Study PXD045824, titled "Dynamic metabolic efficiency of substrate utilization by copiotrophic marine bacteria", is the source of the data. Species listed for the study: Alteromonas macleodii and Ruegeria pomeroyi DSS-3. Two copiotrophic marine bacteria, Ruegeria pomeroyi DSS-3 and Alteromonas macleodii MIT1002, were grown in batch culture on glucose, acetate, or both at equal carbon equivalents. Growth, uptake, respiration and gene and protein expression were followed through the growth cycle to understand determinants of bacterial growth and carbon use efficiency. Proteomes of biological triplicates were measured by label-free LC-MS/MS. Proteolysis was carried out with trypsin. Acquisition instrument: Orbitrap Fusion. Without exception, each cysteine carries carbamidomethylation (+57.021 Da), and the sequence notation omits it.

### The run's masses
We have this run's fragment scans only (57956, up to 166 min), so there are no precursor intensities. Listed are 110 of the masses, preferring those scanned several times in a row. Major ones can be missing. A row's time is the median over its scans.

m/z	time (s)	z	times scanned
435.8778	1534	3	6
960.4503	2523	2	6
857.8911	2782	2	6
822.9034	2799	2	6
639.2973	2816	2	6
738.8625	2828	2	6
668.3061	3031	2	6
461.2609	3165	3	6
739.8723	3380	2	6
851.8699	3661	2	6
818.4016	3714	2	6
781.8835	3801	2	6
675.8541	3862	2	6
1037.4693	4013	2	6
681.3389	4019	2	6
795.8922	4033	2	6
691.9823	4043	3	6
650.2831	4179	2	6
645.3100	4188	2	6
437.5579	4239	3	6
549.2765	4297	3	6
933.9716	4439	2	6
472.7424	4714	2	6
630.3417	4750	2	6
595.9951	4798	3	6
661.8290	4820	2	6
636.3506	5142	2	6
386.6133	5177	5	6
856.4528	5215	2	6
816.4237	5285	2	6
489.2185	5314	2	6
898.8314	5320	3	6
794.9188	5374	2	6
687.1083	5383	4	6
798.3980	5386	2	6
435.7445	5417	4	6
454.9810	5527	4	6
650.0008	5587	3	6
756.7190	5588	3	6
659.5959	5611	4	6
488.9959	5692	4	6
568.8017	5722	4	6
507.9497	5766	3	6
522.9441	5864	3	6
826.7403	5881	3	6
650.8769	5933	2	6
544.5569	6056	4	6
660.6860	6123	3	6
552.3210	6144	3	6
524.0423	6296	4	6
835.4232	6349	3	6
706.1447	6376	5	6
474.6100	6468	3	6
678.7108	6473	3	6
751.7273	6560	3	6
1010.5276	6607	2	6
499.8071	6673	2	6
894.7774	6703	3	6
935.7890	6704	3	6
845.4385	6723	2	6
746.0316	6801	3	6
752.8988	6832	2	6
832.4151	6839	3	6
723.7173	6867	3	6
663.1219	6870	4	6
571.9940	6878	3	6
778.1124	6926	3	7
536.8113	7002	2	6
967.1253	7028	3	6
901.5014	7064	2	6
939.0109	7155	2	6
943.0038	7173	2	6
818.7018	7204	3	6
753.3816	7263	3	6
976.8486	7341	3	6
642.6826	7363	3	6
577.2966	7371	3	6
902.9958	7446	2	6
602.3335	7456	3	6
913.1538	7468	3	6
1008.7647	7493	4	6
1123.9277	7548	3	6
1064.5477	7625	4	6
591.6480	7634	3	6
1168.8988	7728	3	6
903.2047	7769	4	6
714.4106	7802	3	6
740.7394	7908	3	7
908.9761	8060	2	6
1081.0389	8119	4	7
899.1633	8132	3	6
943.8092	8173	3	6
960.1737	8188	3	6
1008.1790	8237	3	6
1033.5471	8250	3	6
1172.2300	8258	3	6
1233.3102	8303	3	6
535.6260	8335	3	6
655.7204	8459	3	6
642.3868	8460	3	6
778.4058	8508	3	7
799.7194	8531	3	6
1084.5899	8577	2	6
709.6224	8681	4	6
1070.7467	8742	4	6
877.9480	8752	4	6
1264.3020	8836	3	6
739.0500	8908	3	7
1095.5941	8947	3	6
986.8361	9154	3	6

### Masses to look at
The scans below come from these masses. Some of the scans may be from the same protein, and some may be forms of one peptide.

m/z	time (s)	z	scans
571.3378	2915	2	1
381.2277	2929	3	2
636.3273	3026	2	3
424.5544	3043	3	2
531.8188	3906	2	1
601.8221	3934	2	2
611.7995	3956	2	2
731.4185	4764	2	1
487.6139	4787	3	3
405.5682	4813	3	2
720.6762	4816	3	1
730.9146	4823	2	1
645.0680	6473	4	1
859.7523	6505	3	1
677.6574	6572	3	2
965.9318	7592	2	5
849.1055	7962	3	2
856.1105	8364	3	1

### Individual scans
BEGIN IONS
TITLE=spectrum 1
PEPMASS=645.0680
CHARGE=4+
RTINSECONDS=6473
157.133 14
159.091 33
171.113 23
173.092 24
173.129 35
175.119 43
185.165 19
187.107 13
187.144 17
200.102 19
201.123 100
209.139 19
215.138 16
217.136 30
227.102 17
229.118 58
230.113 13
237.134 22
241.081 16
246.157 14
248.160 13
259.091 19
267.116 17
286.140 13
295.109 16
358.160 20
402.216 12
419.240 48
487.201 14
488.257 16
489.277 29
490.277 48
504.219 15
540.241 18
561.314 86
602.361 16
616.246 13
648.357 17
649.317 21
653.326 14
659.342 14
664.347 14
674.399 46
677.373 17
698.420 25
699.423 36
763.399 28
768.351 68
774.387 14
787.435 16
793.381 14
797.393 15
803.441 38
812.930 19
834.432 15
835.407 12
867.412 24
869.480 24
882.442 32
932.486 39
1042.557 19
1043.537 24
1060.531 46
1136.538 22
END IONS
Rank 1: HVDSTLDVYMVKEPEWTDALTK 0.99
Annotated peaks: [(159.091, "Imm-W"), (209.139, "a2"), (237.134, "b2"), (248.160, "y2"), (540.241, "b5"), (648.357, "y6"), (653.326, "b6"), (659.342, "y11^2+"), (768.351, "b7"), (774.387, "y13^2+"), (834.432, "y7"), (867.412, "b8"), (1060.531, "y9")]

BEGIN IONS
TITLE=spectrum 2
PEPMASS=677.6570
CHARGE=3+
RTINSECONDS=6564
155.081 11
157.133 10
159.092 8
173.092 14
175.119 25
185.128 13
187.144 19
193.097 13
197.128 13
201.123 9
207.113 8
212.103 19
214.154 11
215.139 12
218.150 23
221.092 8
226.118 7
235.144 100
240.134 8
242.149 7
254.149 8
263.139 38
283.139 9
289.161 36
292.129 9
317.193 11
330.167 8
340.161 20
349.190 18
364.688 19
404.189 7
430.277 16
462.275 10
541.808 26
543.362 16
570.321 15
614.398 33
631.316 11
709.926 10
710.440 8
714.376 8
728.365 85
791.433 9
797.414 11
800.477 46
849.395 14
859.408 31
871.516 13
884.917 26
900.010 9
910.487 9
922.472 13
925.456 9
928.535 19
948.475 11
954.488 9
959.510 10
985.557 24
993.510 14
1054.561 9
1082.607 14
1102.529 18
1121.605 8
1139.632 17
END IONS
Rank 1: VYAGMSDADKAMISELMAK 0.99
Annotated peaks: [(201.123, "y2-17"), (218.150, "y2"), (235.144, "a2"), (263.139, "b2"), (292.129, "YAG internal"), (330.167, "ISE internal"), (349.190, "y3"), (462.275, "y4"), (791.433, "y7"), (849.395, "y16^2+"), (884.917, "y17^2+"), (922.472, "y8"), (993.510, "y9"), (1121.605, "y10")]
Probably mixed in: TAGGALSGVTIGSVMPNLDGGR (3+), giving b2 173.092, y1 175.119, y3 289.161, y4 404.189, y6 631.316, b9 714.376, y7 728.365, y8 859.408, y11 1102.529

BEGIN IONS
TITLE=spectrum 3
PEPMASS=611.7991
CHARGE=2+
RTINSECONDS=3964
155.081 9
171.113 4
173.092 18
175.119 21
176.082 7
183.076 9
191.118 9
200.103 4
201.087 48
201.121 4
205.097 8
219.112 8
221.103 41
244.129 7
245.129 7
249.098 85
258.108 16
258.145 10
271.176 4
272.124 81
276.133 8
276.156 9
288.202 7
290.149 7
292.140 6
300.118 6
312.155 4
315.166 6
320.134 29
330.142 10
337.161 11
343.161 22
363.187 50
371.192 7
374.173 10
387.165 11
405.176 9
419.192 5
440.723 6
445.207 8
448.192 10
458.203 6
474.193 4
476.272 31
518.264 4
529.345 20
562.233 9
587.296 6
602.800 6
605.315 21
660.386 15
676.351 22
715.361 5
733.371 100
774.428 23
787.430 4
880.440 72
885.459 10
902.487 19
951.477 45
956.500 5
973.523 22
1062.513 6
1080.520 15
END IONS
Rank 1: AAEAFGAELSEK 0.99
Annotated peaks: [(173.092, "AE-28 internal"), (183.076, "AE-18 internal"), (191.118, "AF-28 internal"), (201.087, "AE internal"), (201.121, "LS internal"), (205.097, "FG internal"), (219.112, "AF internal"), (244.129, "a3"), (258.108, "GAE internal"), (258.145, "y2-18"), (272.124, "b3"), (276.133, "AFG internal"), (276.156, "y2"), (315.166, "a4"), (343.161, "b4"), (363.187, "y3"), (371.192, "GAEL internal"), (405.176, "EAFG internal"), (419.192, "AEAF internal"), (440.723, "y8^2+"), (476.272, "y4"), (602.800, "precursor-18^2+"), (605.315, "y5"), (676.351, "y6"), (715.361, "y7-18"), (733.371, "y7"), (880.440, "y8"), (951.477, "y9"), (1062.513, "y10-18"), (1080.520, "y10")]

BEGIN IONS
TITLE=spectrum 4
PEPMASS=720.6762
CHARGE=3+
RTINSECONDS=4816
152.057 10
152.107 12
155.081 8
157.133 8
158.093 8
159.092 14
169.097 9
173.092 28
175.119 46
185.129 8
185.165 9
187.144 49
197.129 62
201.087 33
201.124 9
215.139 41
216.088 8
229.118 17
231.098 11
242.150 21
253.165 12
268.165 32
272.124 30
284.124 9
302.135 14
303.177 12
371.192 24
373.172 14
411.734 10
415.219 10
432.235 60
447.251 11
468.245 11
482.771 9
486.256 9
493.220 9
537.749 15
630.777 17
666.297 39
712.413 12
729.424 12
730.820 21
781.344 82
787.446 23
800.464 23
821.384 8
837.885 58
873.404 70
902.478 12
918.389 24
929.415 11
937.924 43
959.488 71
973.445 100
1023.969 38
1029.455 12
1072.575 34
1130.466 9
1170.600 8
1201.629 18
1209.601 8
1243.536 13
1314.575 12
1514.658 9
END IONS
Rank 1: LTAEALTEAGERPNCDAWR 0.99
Annotated peaks: [(155.081, "TA-18 internal"), (157.133, "AL-28 internal"), (158.093, "y1-17"), (159.092, "Imm-W"), (173.092, "TA internal"), (175.119, "y1"), (185.129, "AL internal"), (187.144, "a2"), (197.129, "b2-18"), (201.087, "AE internal"), (215.139, "b2"), (231.098, "TE internal"), (268.165, "b3-18"), (272.124, "AEA internal"), (284.124, "TAE-18 internal"), (302.135, "TAE internal"), (373.172, "TAEA internal"), (415.219, "b4"), (432.235, "y3"), (468.245, "b5-18"), (486.256, "b5"), (537.749, "y8^2+"), (630.777, "y10^2+"), (666.297, "y11^2+"), (730.820, "y12^2+"), (781.344, "y13^2+"), (837.885, "y14^2+"), (873.404, "y15^2+"), (918.389, "y7"), (929.415, "y16-17^2+"), (937.924, "y16^2+"), (973.445, "y17^2+"), (1023.969, "y18^2+"), (1243.536, "y10-17"), (1314.575, "y11-17")]

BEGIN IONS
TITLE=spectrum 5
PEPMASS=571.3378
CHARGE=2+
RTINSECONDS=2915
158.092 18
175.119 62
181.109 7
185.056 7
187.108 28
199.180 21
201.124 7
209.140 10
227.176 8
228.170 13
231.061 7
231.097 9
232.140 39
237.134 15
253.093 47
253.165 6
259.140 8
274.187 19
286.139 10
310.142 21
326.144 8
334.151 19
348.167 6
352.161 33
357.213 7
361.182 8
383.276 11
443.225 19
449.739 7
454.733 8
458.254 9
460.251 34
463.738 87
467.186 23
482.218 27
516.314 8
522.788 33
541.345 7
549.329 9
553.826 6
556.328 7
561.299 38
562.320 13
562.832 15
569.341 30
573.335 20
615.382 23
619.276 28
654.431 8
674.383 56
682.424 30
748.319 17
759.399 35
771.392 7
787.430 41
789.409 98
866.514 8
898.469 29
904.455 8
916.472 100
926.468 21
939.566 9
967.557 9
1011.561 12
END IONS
Rank 1: ILRGEIPSTR 0.99
Annotated peaks: [(158.092, "y1-17"), (175.119, "y1"), (199.180, "a2"), (227.176, "b2"), (259.140, "y2-17"), (286.139, "PST internal"), (383.276, "b3"), (443.225, "y4-17"), (449.739, "y8-17^2+"), (458.254, "y8^2+"), (460.251, "y4"), (541.345, "a5"), (569.341, "b5"), (573.335, "y5"), (654.431, "a6"), (682.424, "b6"), (759.399, "y7"), (866.514, "b8"), (898.469, "y8-17"), (939.566, "a9"), (967.557, "b9"), (1011.561, "y9-17")]
Probably mixed in: DVHDLTVEGR (2+), giving y2 232.140, b3 352.161, y3 361.182, b4 467.186, y5 561.299, y6 674.383, y7 789.409, y8 926.468

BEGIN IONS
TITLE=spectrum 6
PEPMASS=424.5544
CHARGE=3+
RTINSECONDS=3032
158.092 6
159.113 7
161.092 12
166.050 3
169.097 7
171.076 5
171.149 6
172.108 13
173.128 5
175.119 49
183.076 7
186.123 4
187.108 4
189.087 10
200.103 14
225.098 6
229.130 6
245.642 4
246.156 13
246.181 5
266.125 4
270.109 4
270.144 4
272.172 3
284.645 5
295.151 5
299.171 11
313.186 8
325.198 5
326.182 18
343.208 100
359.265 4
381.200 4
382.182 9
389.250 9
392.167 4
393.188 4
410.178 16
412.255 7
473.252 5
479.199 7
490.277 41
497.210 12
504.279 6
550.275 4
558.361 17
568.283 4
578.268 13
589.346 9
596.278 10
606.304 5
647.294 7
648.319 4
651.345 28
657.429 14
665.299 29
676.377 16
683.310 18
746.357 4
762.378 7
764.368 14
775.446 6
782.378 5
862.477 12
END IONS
Rank 1: SGGAHSVSVFPAR 0.99
Annotated peaks: [(158.092, "y1-17"), (159.113, "SV-28 internal"), (169.097, "PA internal"), (172.108, "y3^2+"), (175.119, "y1"), (187.108, "SV internal"), (225.098, "HS internal"), (229.130, "y2-17"), (245.642, "y4^2+"), (246.156, "y2"), (266.125, "GAH internal"), (325.198, "y3-18"), (326.182, "y3-17"), (343.208, "y3"), (382.182, "a5"), (392.167, "b5-18"), (410.178, "b5"), (473.252, "y4-17"), (479.199, "b6-18"), (490.277, "y4"), (497.210, "b6"), (568.283, "a7"), (578.268, "b7-18"), (589.346, "y5"), (596.278, "b7"), (665.299, "b8-18"), (676.377, "y6"), (683.310, "b8"), (764.368, "b9-18"), (775.446, "y7"), (782.378, "b9"), (862.477, "y8")]

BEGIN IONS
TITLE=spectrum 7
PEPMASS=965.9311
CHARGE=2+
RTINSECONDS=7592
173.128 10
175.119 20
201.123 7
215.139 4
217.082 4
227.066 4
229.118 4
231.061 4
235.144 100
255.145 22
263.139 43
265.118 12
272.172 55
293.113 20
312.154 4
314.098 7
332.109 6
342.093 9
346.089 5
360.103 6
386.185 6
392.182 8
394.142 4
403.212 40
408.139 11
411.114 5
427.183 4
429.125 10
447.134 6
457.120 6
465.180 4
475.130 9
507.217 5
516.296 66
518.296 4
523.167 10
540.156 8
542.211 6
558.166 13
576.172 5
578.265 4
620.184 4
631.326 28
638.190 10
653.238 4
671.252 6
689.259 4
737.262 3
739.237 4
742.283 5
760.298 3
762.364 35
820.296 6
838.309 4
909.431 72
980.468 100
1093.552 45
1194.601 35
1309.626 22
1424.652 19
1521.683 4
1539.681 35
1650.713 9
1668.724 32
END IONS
Rank 1: VYEDDDTLAFMDIMPR 0.99
Annotated peaks: [(175.119, "y1"), (201.123, "DI-28 internal"), (215.139, "TL internal"), (217.082, "DT internal"), (229.118, "DI internal"), (231.061, "DD internal"), (235.144, "a2"), (255.145, "y2-17"), (263.139, "b2"), (265.118, "YE-28 internal"), (272.172, "y2"), (293.113, "YE internal"), (314.098, "DDT-18 internal"), (332.109, "DDT internal"), (342.093, "EDD-18 internal"), (346.089, "DDD internal"), (360.103, "EDD internal"), (386.185, "y3-17"), (392.182, "b3"), (394.142, "FMD internal"), (403.212, "y3"), (408.139, "YED internal"), (447.134, "DDDT internal"), (465.180, "AFMD internal"), (475.130, "EDDD internal"), (516.296, "y4"), (523.167, "YEDD internal"), (631.326, "y5"), (737.262, "b6"), (762.364, "y6"), (820.296, "b7-18"), (838.309, "b7"), (909.431, "y7"), (980.468, "y8"), (1093.552, "y9"), (1194.601, "y10"), (1309.626, "y11"), (1424.652, "y12"), (1521.683, "y13-18"), (1539.681, "y13"), (1650.713, "y14-18"), (1668.724, "y14")]

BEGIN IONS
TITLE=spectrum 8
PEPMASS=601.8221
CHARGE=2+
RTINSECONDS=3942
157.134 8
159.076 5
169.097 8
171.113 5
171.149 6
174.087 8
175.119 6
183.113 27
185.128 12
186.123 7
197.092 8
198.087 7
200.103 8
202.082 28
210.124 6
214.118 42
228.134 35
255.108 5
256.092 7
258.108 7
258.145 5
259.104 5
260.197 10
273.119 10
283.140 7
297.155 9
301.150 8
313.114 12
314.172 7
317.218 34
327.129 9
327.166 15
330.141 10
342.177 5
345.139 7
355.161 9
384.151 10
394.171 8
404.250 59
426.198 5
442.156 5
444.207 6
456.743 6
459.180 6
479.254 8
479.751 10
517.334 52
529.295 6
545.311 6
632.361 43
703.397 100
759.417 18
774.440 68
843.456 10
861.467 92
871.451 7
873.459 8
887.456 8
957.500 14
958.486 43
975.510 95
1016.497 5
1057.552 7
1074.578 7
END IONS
Rank 1: GAVNSAADLSGLK 0.99
Annotated peaks: [(159.076, "SA internal"), (171.113, "AV internal"), (174.087, "NS-28 internal"), (186.123, "VN-28 internal"), (202.082, "NS internal"), (210.124, "b3-18"), (214.118, "VN internal"), (228.134, "b3"), (255.108, "NSA-18 internal"), (258.108, "AAD internal"), (258.145, "LSG internal"), (260.197, "y2"), (273.119, "NSA internal"), (283.140, "VNS-18 internal"), (301.150, "VNS internal"), (317.218, "y3"), (342.177, "b4"), (345.139, "SAAD internal"), (404.250, "y4"), (479.254, "y10-18^2+"), (517.334, "y5"), (632.361, "y6"), (703.397, "y7"), (774.440, "y8"), (843.456, "y9-18"), (861.467, "y9"), (957.500, "y10-18"), (958.486, "y10-17"), (975.510, "y10"), (1057.552, "y11-17"), (1074.578, "y11")]

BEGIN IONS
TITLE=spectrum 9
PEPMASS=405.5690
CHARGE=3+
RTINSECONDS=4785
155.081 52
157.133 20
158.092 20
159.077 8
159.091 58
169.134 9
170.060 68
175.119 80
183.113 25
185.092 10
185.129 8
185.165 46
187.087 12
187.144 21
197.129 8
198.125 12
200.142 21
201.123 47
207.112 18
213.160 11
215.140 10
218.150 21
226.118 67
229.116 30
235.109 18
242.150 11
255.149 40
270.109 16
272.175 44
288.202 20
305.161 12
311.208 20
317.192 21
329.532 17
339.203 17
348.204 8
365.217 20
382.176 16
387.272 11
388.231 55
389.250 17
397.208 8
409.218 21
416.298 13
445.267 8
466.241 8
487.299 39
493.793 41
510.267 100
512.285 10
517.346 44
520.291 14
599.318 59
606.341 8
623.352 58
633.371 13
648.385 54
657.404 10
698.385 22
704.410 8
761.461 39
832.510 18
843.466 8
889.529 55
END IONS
Rank 1: IDPGALMTLRK 0.99
Annotated peaks: [(200.142, "y3-17^2+"), (201.123, "a2"), (226.118, "PGA internal"), (229.116, "b2"), (242.150, "GAL internal"), (270.109, "DPG internal"), (329.532, "y9^3+"), (339.203, "PGAL internal"), (416.298, "y3"), (445.267, "y8^2+"), (493.793, "y9^2+"), (517.346, "y4"), (648.385, "y5"), (761.461, "y6"), (832.510, "y7"), (889.529, "y8")]
Probably mixed in: GTTIADGIVAAAR (3+), giving b2 159.077, y1 175.119, y3 317.192, y4 388.231, y5 487.299, y7 657.404, y9 843.466

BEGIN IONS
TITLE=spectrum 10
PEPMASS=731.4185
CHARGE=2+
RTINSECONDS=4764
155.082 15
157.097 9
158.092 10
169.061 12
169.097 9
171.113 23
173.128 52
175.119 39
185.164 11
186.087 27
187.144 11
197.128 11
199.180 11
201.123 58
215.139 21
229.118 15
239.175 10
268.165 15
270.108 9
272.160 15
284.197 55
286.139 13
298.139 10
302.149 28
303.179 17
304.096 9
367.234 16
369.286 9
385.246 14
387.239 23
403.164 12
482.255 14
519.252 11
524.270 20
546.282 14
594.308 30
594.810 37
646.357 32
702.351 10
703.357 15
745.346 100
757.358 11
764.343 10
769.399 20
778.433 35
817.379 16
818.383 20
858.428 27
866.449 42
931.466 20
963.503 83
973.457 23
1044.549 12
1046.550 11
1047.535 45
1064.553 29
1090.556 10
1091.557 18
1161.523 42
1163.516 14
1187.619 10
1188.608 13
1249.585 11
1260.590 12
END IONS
Rank 1: LGLITPPPHTWTK picked at isotope +1 0.99
Annotated peaks: [(171.113, "b2"), (284.197, "b3"), (385.246, "GLIT internal"), (482.255, "y8^2+"), (524.270, "y9-17^2+"), (769.399, "y6"), (866.449, "y7"), (963.503, "y8"), (1046.550, "y9-18"), (1064.553, "y9")]

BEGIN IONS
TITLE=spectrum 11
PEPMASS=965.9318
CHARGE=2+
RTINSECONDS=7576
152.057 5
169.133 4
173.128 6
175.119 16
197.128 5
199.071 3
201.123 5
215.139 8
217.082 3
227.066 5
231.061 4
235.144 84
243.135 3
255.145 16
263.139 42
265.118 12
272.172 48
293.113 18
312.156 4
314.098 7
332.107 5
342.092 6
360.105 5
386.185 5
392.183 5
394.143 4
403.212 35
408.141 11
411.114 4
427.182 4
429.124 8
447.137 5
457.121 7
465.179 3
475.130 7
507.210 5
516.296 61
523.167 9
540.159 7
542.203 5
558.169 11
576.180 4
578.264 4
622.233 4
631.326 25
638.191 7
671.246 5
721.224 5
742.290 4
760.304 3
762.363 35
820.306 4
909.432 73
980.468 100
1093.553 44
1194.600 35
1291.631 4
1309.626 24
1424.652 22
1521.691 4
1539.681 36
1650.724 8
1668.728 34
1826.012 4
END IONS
The same precursor as scan 7 and at about the same time. The peaks in common include that scan's y7, y8, y9, y10, y11, y12, y13 and y14.
Rank 1: VYEDDDTLAFMDIMPR 0.99
Annotated peaks: [(175.119, "y1"), (197.128, "TL-18 internal"), (199.071, "DT-18 internal"), (215.139, "TL internal"), (217.082, "DT internal"), (231.061, "DD internal"), (235.144, "a2"), (255.145, "y2-17"), (263.139, "b2"), (265.118, "YE-28 internal"), (272.172, "y2"), (293.113, "YE internal"), (314.098, "DDT-18 internal"), (332.107, "DDT internal"), (342.092, "EDD-18 internal"), (360.105, "EDD internal"), (386.185, "y3-17"), (392.183, "b3"), (394.143, "FMD internal"), (403.212, "y3"), (408.141, "YED internal"), (447.137, "DDDT internal"), (465.179, "AFMD internal"), (475.130, "EDDD internal"), (507.210, "b4"), (516.296, "y4"), (523.167, "YEDD internal"), (622.233, "b5"), (631.326, "y5"), (762.363, "y6"), (820.306, "b7-18"), (909.432, "y7"), (980.468, "y8"), (1093.553, "y9"), (1194.600, "y10"), (1309.626, "y11"), (1424.652, "y12"), (1539.681, "y13"), (1650.724, "y14-18"), (1668.728, "y14")]

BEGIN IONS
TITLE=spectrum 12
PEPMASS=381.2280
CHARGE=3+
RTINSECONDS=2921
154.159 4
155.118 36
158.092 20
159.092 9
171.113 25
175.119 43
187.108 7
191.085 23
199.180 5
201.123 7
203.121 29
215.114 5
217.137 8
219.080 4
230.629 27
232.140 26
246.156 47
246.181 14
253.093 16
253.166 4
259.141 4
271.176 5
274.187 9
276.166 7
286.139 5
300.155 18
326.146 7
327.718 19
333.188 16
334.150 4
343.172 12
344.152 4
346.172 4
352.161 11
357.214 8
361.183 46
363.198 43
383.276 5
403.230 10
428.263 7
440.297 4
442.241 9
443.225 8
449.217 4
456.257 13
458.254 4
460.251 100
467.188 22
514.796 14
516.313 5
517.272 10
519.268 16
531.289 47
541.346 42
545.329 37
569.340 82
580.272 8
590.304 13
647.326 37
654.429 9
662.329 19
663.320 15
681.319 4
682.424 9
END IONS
The same neutral mass as scan 5, in a different charge state and at about the same time. The peaks in common include that scan's b3, b5, b6, y1, y4 and y8^2+.
Rank 1: ILRGEIPSTR 0.99
Annotated peaks: [(158.092, "y1-17"), (175.119, "y1"), (199.180, "a2"), (230.629, "y4^2+"), (259.141, "y2-17"), (276.166, "y2"), (286.139, "PST internal"), (300.155, "GEI internal"), (343.172, "RGE internal"), (346.172, "y3-17"), (363.198, "y3"), (383.276, "b3"), (440.297, "b4"), (442.241, "y4-18"), (443.225, "y4-17"), (456.257, "LRGE internal"), (458.254, "y8^2+"), (460.251, "y4"), (514.796, "y9^2+"), (541.346, "a5"), (569.340, "b5"), (654.429, "a6"), (682.424, "b6")]
Probably mixed in: DVHDLTVEGR (3+), giving y2 232.140, b3 352.161, y3 361.183, b4 467.188, b5 580.272, b6 681.319

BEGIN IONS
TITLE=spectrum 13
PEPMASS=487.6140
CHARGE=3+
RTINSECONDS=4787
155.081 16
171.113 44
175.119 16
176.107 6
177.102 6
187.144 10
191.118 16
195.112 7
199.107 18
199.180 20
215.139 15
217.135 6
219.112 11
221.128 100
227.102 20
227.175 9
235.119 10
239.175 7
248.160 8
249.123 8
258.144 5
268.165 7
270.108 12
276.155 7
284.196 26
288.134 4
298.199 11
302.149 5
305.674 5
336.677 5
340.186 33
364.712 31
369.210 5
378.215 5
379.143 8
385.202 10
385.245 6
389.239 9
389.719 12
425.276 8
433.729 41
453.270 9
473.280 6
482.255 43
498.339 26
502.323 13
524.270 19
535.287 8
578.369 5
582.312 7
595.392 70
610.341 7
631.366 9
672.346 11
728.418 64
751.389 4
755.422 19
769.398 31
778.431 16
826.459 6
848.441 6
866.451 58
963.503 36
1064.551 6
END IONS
Rank 1: LGLITPPPHTWTK 0.99
Annotated peaks: [(171.113, "b2"), (248.160, "y2"), (284.196, "b3"), (336.677, "y5^2+"), (385.202, "y6^2+"), (385.245, "GLIT internal"), (425.276, "LITP internal"), (433.729, "y7^2+"), (482.255, "y8^2+"), (524.270, "y9-17^2+"), (535.287, "y4"), (672.346, "y5"), (751.389, "y6-18"), (769.398, "y6"), (848.441, "y7-18"), (866.451, "y7"), (963.503, "y8"), (1064.551, "y9")]

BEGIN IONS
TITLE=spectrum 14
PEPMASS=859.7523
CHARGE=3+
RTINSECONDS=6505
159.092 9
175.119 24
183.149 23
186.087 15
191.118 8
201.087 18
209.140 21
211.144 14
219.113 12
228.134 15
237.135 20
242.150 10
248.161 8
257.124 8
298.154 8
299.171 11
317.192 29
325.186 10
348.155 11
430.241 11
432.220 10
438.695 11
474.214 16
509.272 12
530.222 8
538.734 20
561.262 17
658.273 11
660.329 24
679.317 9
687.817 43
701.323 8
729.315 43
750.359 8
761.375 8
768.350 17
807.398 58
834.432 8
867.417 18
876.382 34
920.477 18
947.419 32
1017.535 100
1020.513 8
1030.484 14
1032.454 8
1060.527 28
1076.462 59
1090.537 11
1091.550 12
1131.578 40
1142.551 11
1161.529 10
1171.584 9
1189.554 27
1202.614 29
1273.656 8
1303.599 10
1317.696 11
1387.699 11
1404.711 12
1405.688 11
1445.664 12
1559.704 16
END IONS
Rank 1: REDEQAFAELNAANPIFVEDAAR picked at isotope +1 0.90
Annotated peaks: [(175.119, "y1"), (183.149, "PI-28 internal"), (186.087, "NA internal"), (191.118, "AF-28 internal"), (201.087, "AE internal"), (211.144, "PI internal"), (219.113, "AF internal"), (228.134, "LN internal"), (257.124, "NAA internal"), (299.171, "LNA internal"), (317.192, "y3"), (325.186, "NPI internal"), (348.155, "FAE internal"), (432.220, "y4"), (438.695, "b7^2+"), (474.214, "b8^2+"), (509.272, "y9^2+"), (530.222, "b4"), (538.734, "b9^2+"), (561.262, "y5"), (658.273, "b5"), (660.329, "y6"), (687.817, "b12^2+"), (701.323, "a6"), (729.315, "b6"), (807.398, "y7"), (876.382, "b7"), (920.477, "y8"), (947.419, "b8"), (1017.535, "y9"), (1076.462, "b9"), (1131.578, "y10"), (1189.554, "b10"), (1202.614, "y11"), (1273.656, "y12"), (1303.599, "b11"), (1387.699, "y13"), (1445.664, "b13"), (1559.704, "b14")]

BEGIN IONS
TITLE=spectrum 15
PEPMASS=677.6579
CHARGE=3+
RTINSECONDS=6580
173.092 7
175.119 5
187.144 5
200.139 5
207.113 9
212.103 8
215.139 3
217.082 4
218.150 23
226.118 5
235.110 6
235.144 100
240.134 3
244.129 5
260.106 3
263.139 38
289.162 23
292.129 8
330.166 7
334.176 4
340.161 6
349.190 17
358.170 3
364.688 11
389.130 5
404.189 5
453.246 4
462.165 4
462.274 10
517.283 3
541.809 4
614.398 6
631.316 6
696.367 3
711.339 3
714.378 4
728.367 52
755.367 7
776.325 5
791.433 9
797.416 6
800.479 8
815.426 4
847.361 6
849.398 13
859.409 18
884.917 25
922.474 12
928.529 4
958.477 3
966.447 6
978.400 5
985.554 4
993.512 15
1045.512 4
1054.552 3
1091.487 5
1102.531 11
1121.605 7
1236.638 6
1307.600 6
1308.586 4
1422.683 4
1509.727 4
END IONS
Same precursor as scan 2 and at about the same time. Shared peaks include that scan's y3, y4, y7, y8, y9, y10, y16^2+ and y17^2+.
Rank 1: VYAGMSDADKAMISELMAK 0.99
Annotated peaks: [(200.139, "y2-18"), (217.082, "SE internal"), (218.150, "y2"), (235.144, "a2"), (244.129, "DK internal"), (260.106, "AGM internal"), (263.139, "b2"), (292.129, "YAG internal"), (330.166, "ISE internal"), (334.176, "b3"), (349.190, "y3"), (389.130, "SDAD internal"), (462.274, "y4"), (755.367, "y14^2+"), (791.433, "y7"), (849.398, "y16^2+"), (884.917, "y17^2+"), (922.474, "y8"), (966.447, "y18^2+"), (993.512, "y9"), (1091.487, "b11-18"), (1121.605, "y10"), (1236.638, "y11"), (1422.683, "y13"), (1509.727, "y14")]
Probably mixed in: TAGGALSGVTIGSVMPNLDGGR (3+), giving b2 173.092, y1 175.119, y3 289.162, b5 358.170, y4 404.189, y6 631.316, b9 714.378, y7 728.367, b10 815.426, y8 859.409, y9 958.477, y10 1045.512, y11 1102.531

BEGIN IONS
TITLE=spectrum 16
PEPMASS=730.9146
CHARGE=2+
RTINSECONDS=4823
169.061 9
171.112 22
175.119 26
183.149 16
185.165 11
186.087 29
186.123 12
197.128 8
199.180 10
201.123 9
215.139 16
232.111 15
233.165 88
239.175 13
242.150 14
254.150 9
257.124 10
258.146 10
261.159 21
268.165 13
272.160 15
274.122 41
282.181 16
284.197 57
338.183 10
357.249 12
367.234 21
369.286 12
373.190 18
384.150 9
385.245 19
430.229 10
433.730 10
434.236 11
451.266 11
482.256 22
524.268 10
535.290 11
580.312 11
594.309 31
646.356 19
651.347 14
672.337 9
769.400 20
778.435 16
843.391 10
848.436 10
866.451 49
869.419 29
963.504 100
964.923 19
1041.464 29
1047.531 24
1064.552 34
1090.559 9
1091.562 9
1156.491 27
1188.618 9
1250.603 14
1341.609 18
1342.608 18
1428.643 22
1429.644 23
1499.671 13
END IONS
Same neutral mass as scan 13, in a different charge state. Shared peaks include scan 13's b3, y4, y6, y7, y7^2+, y8, y8^2+ and y9.
Rank 1: LGLITPPPHTWTK 0.99
Annotated peaks: [(171.112, "b2"), (284.197, "b3"), (385.245, "GLIT internal"), (433.730, "y7^2+"), (434.236, "y3"), (482.256, "y8^2+"), (524.268, "y9-17^2+"), (535.290, "y4"), (580.312, "y10-18^2+"), (769.400, "y6"), (848.436, "y7-18"), (866.451, "y7"), (963.504, "y8"), (1047.531, "y9-17"), (1064.552, "y9")]

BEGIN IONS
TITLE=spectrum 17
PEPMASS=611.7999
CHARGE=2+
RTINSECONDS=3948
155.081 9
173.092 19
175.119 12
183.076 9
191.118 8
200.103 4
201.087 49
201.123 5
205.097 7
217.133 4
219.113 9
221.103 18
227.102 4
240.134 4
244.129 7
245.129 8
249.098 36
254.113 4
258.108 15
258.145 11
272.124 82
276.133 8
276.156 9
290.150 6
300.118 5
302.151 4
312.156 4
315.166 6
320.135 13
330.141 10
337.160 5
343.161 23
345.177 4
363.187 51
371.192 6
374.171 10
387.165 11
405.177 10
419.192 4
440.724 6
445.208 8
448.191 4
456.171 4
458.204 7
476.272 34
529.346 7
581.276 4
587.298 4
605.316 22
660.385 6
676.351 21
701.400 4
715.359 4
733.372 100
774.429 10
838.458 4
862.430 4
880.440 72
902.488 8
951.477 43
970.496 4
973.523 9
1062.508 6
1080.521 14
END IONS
The same precursor as scan 3 and at about the same time. Shared peaks include that scan's y4, y5, y6, y7, y8, y8^2+, y9 and y10.
Rank 1: AAEAFGAELSEK 0.99
Annotated peaks: [(173.092, "AE-28 internal"), (183.076, "AE-18 internal"), (191.118, "AF-28 internal"), (201.087, "AE internal"), (201.123, "LS internal"), (205.097, "FG internal"), (219.113, "AF internal"), (244.129, "a3"), (254.113, "b3-18"), (258.108, "GAE internal"), (258.145, "y2-18"), (272.124, "b3"), (276.133, "AFG internal"), (276.156, "y2"), (315.166, "a4"), (343.161, "b4"), (345.177, "y3-18"), (363.187, "y3"), (371.192, "GAEL internal"), (405.177, "EAFG internal"), (419.192, "AEAF internal"), (440.724, "y8^2+"), (476.272, "y4"), (587.298, "y5-18"), (605.316, "y5"), (676.351, "y6"), (715.359, "y7-18"), (733.372, "y7"), (862.430, "y8-18"), (880.440, "y8"), (951.477, "y9"), (1062.508, "y10-18"), (1080.521, "y10")]

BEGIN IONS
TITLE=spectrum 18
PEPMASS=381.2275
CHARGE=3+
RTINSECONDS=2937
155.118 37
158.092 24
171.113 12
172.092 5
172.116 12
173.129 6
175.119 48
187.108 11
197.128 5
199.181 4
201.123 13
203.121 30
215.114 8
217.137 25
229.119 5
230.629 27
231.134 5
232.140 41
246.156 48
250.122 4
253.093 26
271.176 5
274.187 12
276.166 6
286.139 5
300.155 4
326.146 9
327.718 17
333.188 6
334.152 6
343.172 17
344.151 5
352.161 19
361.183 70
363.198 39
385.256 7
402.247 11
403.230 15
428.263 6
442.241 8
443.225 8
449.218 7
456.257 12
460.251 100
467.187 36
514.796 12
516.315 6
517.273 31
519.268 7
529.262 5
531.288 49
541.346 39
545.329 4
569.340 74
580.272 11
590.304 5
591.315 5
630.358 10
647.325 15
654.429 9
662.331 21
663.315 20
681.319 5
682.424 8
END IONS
The same neutral mass as scan 5, at another charge and at about the same time. The peaks in common include that scan's b5, b6, y1 and y4.
Rank 1: ILRGEIPSTR 0.99
Annotated peaks: [(158.092, "y1-17"), (175.119, "y1"), (199.181, "a2"), (230.629, "y4^2+"), (276.166, "y2"), (286.139, "PST internal"), (300.155, "GEI internal"), (343.172, "RGE internal"), (363.198, "y3"), (442.241, "y4-18"), (443.225, "y4-17"), (456.257, "LRGE internal"), (460.251, "y4"), (514.796, "y9^2+"), (541.346, "a5"), (569.340, "b5"), (654.429, "a6"), (682.424, "b6")]
Probably mixed in: DVHDLTVEGR (3+), giving y2 232.140, b3 352.161, y3 361.183, b4 467.187, b5 580.272, b6 681.319

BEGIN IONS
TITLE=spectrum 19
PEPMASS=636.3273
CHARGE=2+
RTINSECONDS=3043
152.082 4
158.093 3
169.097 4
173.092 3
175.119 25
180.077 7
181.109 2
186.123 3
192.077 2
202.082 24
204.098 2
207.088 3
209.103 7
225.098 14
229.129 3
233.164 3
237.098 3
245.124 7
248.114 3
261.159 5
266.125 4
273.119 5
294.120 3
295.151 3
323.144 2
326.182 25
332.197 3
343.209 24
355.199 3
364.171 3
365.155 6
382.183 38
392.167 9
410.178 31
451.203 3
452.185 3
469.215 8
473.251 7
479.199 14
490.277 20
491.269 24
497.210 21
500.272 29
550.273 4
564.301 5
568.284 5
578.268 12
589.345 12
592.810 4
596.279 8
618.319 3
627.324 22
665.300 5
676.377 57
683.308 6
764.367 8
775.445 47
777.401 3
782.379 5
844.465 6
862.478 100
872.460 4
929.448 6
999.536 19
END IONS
The same neutral mass as scan 6, in a different charge state and at about the same time. Shared peaks include scan 6's b9, y1, y3, y4, y5, y6, y7 and y8.
Rank 1: SGGAHSVSVFPAR 0.99
Annotated peaks: [(158.093, "y1-17"), (169.097, "PA internal"), (175.119, "y1"), (181.109, "AH-28 internal"), (202.082, "b3"), (207.088, "HS-18 internal"), (209.103, "AH internal"), (225.098, "HS internal"), (229.129, "y2-17"), (245.124, "a4"), (266.125, "GAH internal"), (273.119, "b4"), (323.144, "GGAH internal"), (326.182, "y3-17"), (343.209, "y3"), (382.183, "a5"), (392.167, "b5-18"), (410.178, "b5"), (469.215, "a6"), (473.251, "y4-17"), (479.199, "b6-18"), (490.277, "y4"), (491.269, "y9-18^2+"), (497.210, "b6"), (500.272, "y9^2+"), (564.301, "y11^2+"), (568.284, "a7"), (578.268, "b7-18"), (589.345, "y5"), (592.810, "y12^2+"), (596.279, "b7"), (627.324, "precursor-18^2+"), (665.300, "b8-18"), (676.377, "y6"), (683.308, "b8"), (764.367, "b9-18"), (775.445, "y7"), (782.379, "b9"), (844.465, "y8-18"), (862.478, "y8"), (929.448, "b10"), (999.536, "y9")]

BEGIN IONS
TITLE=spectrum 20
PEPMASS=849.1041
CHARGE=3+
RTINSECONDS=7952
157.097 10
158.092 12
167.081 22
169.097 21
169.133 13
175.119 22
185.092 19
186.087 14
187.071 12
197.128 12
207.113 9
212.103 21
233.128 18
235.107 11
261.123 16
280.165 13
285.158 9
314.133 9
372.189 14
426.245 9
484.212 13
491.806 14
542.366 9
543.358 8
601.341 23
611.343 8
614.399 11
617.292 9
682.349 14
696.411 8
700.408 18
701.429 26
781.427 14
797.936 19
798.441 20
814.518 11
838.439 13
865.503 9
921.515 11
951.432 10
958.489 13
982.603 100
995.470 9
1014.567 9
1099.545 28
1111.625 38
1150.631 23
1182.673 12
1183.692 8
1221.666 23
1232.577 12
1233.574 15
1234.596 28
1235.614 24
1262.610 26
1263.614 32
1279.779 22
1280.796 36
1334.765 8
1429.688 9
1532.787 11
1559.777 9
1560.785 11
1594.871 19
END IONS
Rank 1: VPNMGAFYAPYLAGDINHAAAILR 0.90
Annotated peaks: [(158.092, "y1-17"), (169.133, "a2"), (175.119, "y1"), (197.128, "b2"), (543.358, "y5"), (611.343, "y12^2+"), (614.399, "y6"), (797.936, "y15^2+"), (798.441, "y15^2+ isotope"), (865.503, "y8"), (951.432, "b9"), (1150.631, "y11"), (1221.666, "y12"), (1334.765, "y13"), (1594.871, "y15")]
Probably mixed in: DRPDVVVGFGGYPSIPALGAATLLR (3+), giving b4 484.212, b6 682.349, y7 701.429, y8 814.518, b8 838.439, y10 982.603, b11 1099.545, b12 1262.610, y13 1279.779, b15 1559.777

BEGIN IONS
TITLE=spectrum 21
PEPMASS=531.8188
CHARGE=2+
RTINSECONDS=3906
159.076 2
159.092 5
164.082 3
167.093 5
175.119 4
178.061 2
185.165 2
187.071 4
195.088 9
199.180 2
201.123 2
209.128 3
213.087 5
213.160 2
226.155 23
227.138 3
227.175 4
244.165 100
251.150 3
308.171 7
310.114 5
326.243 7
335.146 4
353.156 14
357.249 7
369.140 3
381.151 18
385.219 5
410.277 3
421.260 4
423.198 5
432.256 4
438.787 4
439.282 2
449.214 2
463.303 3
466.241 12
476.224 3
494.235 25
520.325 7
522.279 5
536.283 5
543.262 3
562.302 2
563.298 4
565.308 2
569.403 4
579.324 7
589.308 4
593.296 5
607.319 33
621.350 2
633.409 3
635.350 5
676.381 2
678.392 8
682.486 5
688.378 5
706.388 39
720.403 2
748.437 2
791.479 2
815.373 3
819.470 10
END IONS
Rank 1: ADGHLLVIPK 0.99
Annotated peaks: [(159.076, "a2"), (167.093, "GH-28 internal"), (185.165, "LV-28 internal"), (187.071, "b2"), (195.088, "GH internal"), (199.180, "LL-28 internal"), (213.160, "LV internal"), (226.155, "y2-18"), (227.138, "y2-17"), (227.175, "LL internal"), (244.165, "y2"), (251.150, "HL internal"), (308.171, "GHL internal"), (310.114, "DGH internal"), (326.243, "LLV internal"), (353.156, "a4"), (357.249, "y3"), (381.151, "b4"), (410.277, "y7^2+"), (423.198, "DGHL internal"), (438.787, "y8^2+"), (463.303, "HLLV internal"), (466.241, "a5"), (476.224, "b5-18"), (494.235, "b5"), (569.403, "y5"), (579.324, "a6"), (589.308, "b6-18"), (607.319, "b6"), (678.392, "a7"), (682.486, "y6"), (688.378, "b7-18"), (706.388, "b7"), (791.479, "a8"), (819.470, "b8")]
Probably mixed in: RLDHVWATPDISNAGHSSR (4+), giving y1 175.119, b3 385.219, b4 522.279, y5 543.262, b5 621.350, y8 815.373

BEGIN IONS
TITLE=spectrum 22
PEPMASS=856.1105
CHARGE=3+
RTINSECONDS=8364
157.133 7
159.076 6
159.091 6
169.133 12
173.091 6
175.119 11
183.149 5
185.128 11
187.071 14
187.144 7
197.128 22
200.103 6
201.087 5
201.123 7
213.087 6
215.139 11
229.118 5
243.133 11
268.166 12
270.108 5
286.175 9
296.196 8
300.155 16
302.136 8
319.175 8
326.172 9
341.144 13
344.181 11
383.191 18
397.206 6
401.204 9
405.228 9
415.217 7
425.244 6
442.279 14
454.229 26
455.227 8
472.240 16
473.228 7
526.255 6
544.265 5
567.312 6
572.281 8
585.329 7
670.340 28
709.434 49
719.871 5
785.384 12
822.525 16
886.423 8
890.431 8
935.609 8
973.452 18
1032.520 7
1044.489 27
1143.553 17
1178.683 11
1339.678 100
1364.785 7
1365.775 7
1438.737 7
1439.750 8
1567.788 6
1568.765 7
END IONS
Rank 1: DALTALAETLEVPVVASTGHADVMR 0.99
Annotated peaks: [(157.133, "AL-28 internal"), (159.076, "a2"), (169.133, "VP-28 internal"), (173.091, "TA internal"), (175.119, "y1"), (185.128, "AL internal"), (187.071, "b2"), (187.144, "LT-28 internal"), (197.128, "VP internal"), (201.087, "AE internal"), (201.123, "EV-28 internal"), (215.139, "LT internal"), (229.118, "EV internal"), (243.133, "LE internal"), (268.166, "ALT-18 internal"), (286.175, "ALT internal"), (296.196, "VPV internal"), (300.155, "b3"), (302.136, "AET internal"), (326.172, "EVP internal"), (344.181, "ETL internal"), (383.191, "b4-18"), (401.204, "b4"), (405.228, "y3"), (415.217, "LAET internal"), (454.229, "b5-18"), (472.240, "b5"), (567.312, "b6-18"), (572.281, "y11^2+"), (585.329, "b6"), (670.340, "y13^2+"), (719.871, "y14^2+"), (886.423, "y8"), (973.452, "y9"), (1044.489, "y10"), (1143.553, "y11"), (1339.678, "y13"), (1438.737, "y14"), (1439.750, "y14 isotope"), (1567.788, "y15")]

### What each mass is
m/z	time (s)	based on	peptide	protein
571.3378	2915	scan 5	ILRGEIPSTR	HIT family protein (Q5LTM7)
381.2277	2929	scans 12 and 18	ILRGEIPSTR	HIT family protein (Q5LTM7)
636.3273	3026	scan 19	SGGAHSVSVFPAR	dctP
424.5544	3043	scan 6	SGGAHSVSVFPAR	dctP
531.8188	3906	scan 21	ADGHLLVIPK	HIT family protein (Q5LTM7)
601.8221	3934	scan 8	GAVNSAADLSGLK	dctP
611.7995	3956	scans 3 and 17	AAEAFGAELSEK	dctP
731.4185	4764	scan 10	LGLITPPPHTWTK picked at isotope +1	dctP
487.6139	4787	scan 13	LGLITPPPHTWTK	dctP
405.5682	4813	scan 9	IDPGALMTLRK	Sulfoacetaldehyde acetyltransferase (Q5LKS2)
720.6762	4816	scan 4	LTAEALTEAGERPNCDAWR	Sulfoacetaldehyde acetyltransferase (Q5LKS2)
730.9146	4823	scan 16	LGLITPPPHTWTK	dctP
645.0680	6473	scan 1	HVDSTLDVYMVKEPEWTDALTK	dctP
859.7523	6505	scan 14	REDEQAFAELNAANPIFVEDAAR picked at isotope +1	folE2
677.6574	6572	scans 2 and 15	VYAGMSDADKAMISELMAK	dctP
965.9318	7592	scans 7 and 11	VYEDDDTLAFMDIMPR	HIT family protein (Q5LTM7)
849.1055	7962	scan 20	VPNMGAFYAPYLAGDINHAAAILR	dctP
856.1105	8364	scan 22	DALTALAETLEVPVVASTGHADVMR	Sulfoacetaldehyde acetyltransferase (Q5LKS2)

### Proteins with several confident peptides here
- Scans 1, 2, 3, 6, 8, 10, 13, 15, 16, 17, 19 and 20: 7 peptides of Solute-binding protein SPO1773 (dctP, Q5LSJ5). These scans cover residues 31-68, 99-122, 156-168 and 245-285 of its 327 residues.
- Scans 4, 9 and 22: 3 peptides of Sulfoacetaldehyde acetyltransferase (SPOA0309, Q5LKS2). These scans cover residues 220-244, 323-341 and 537-547 of its 559 residues.
- Scans 5, 7, 11, 12, 18 and 21: 3 peptides of HIT family protein (SPO1386, Q5LTM7). These scans cover residues 12-47 of its 138 residues.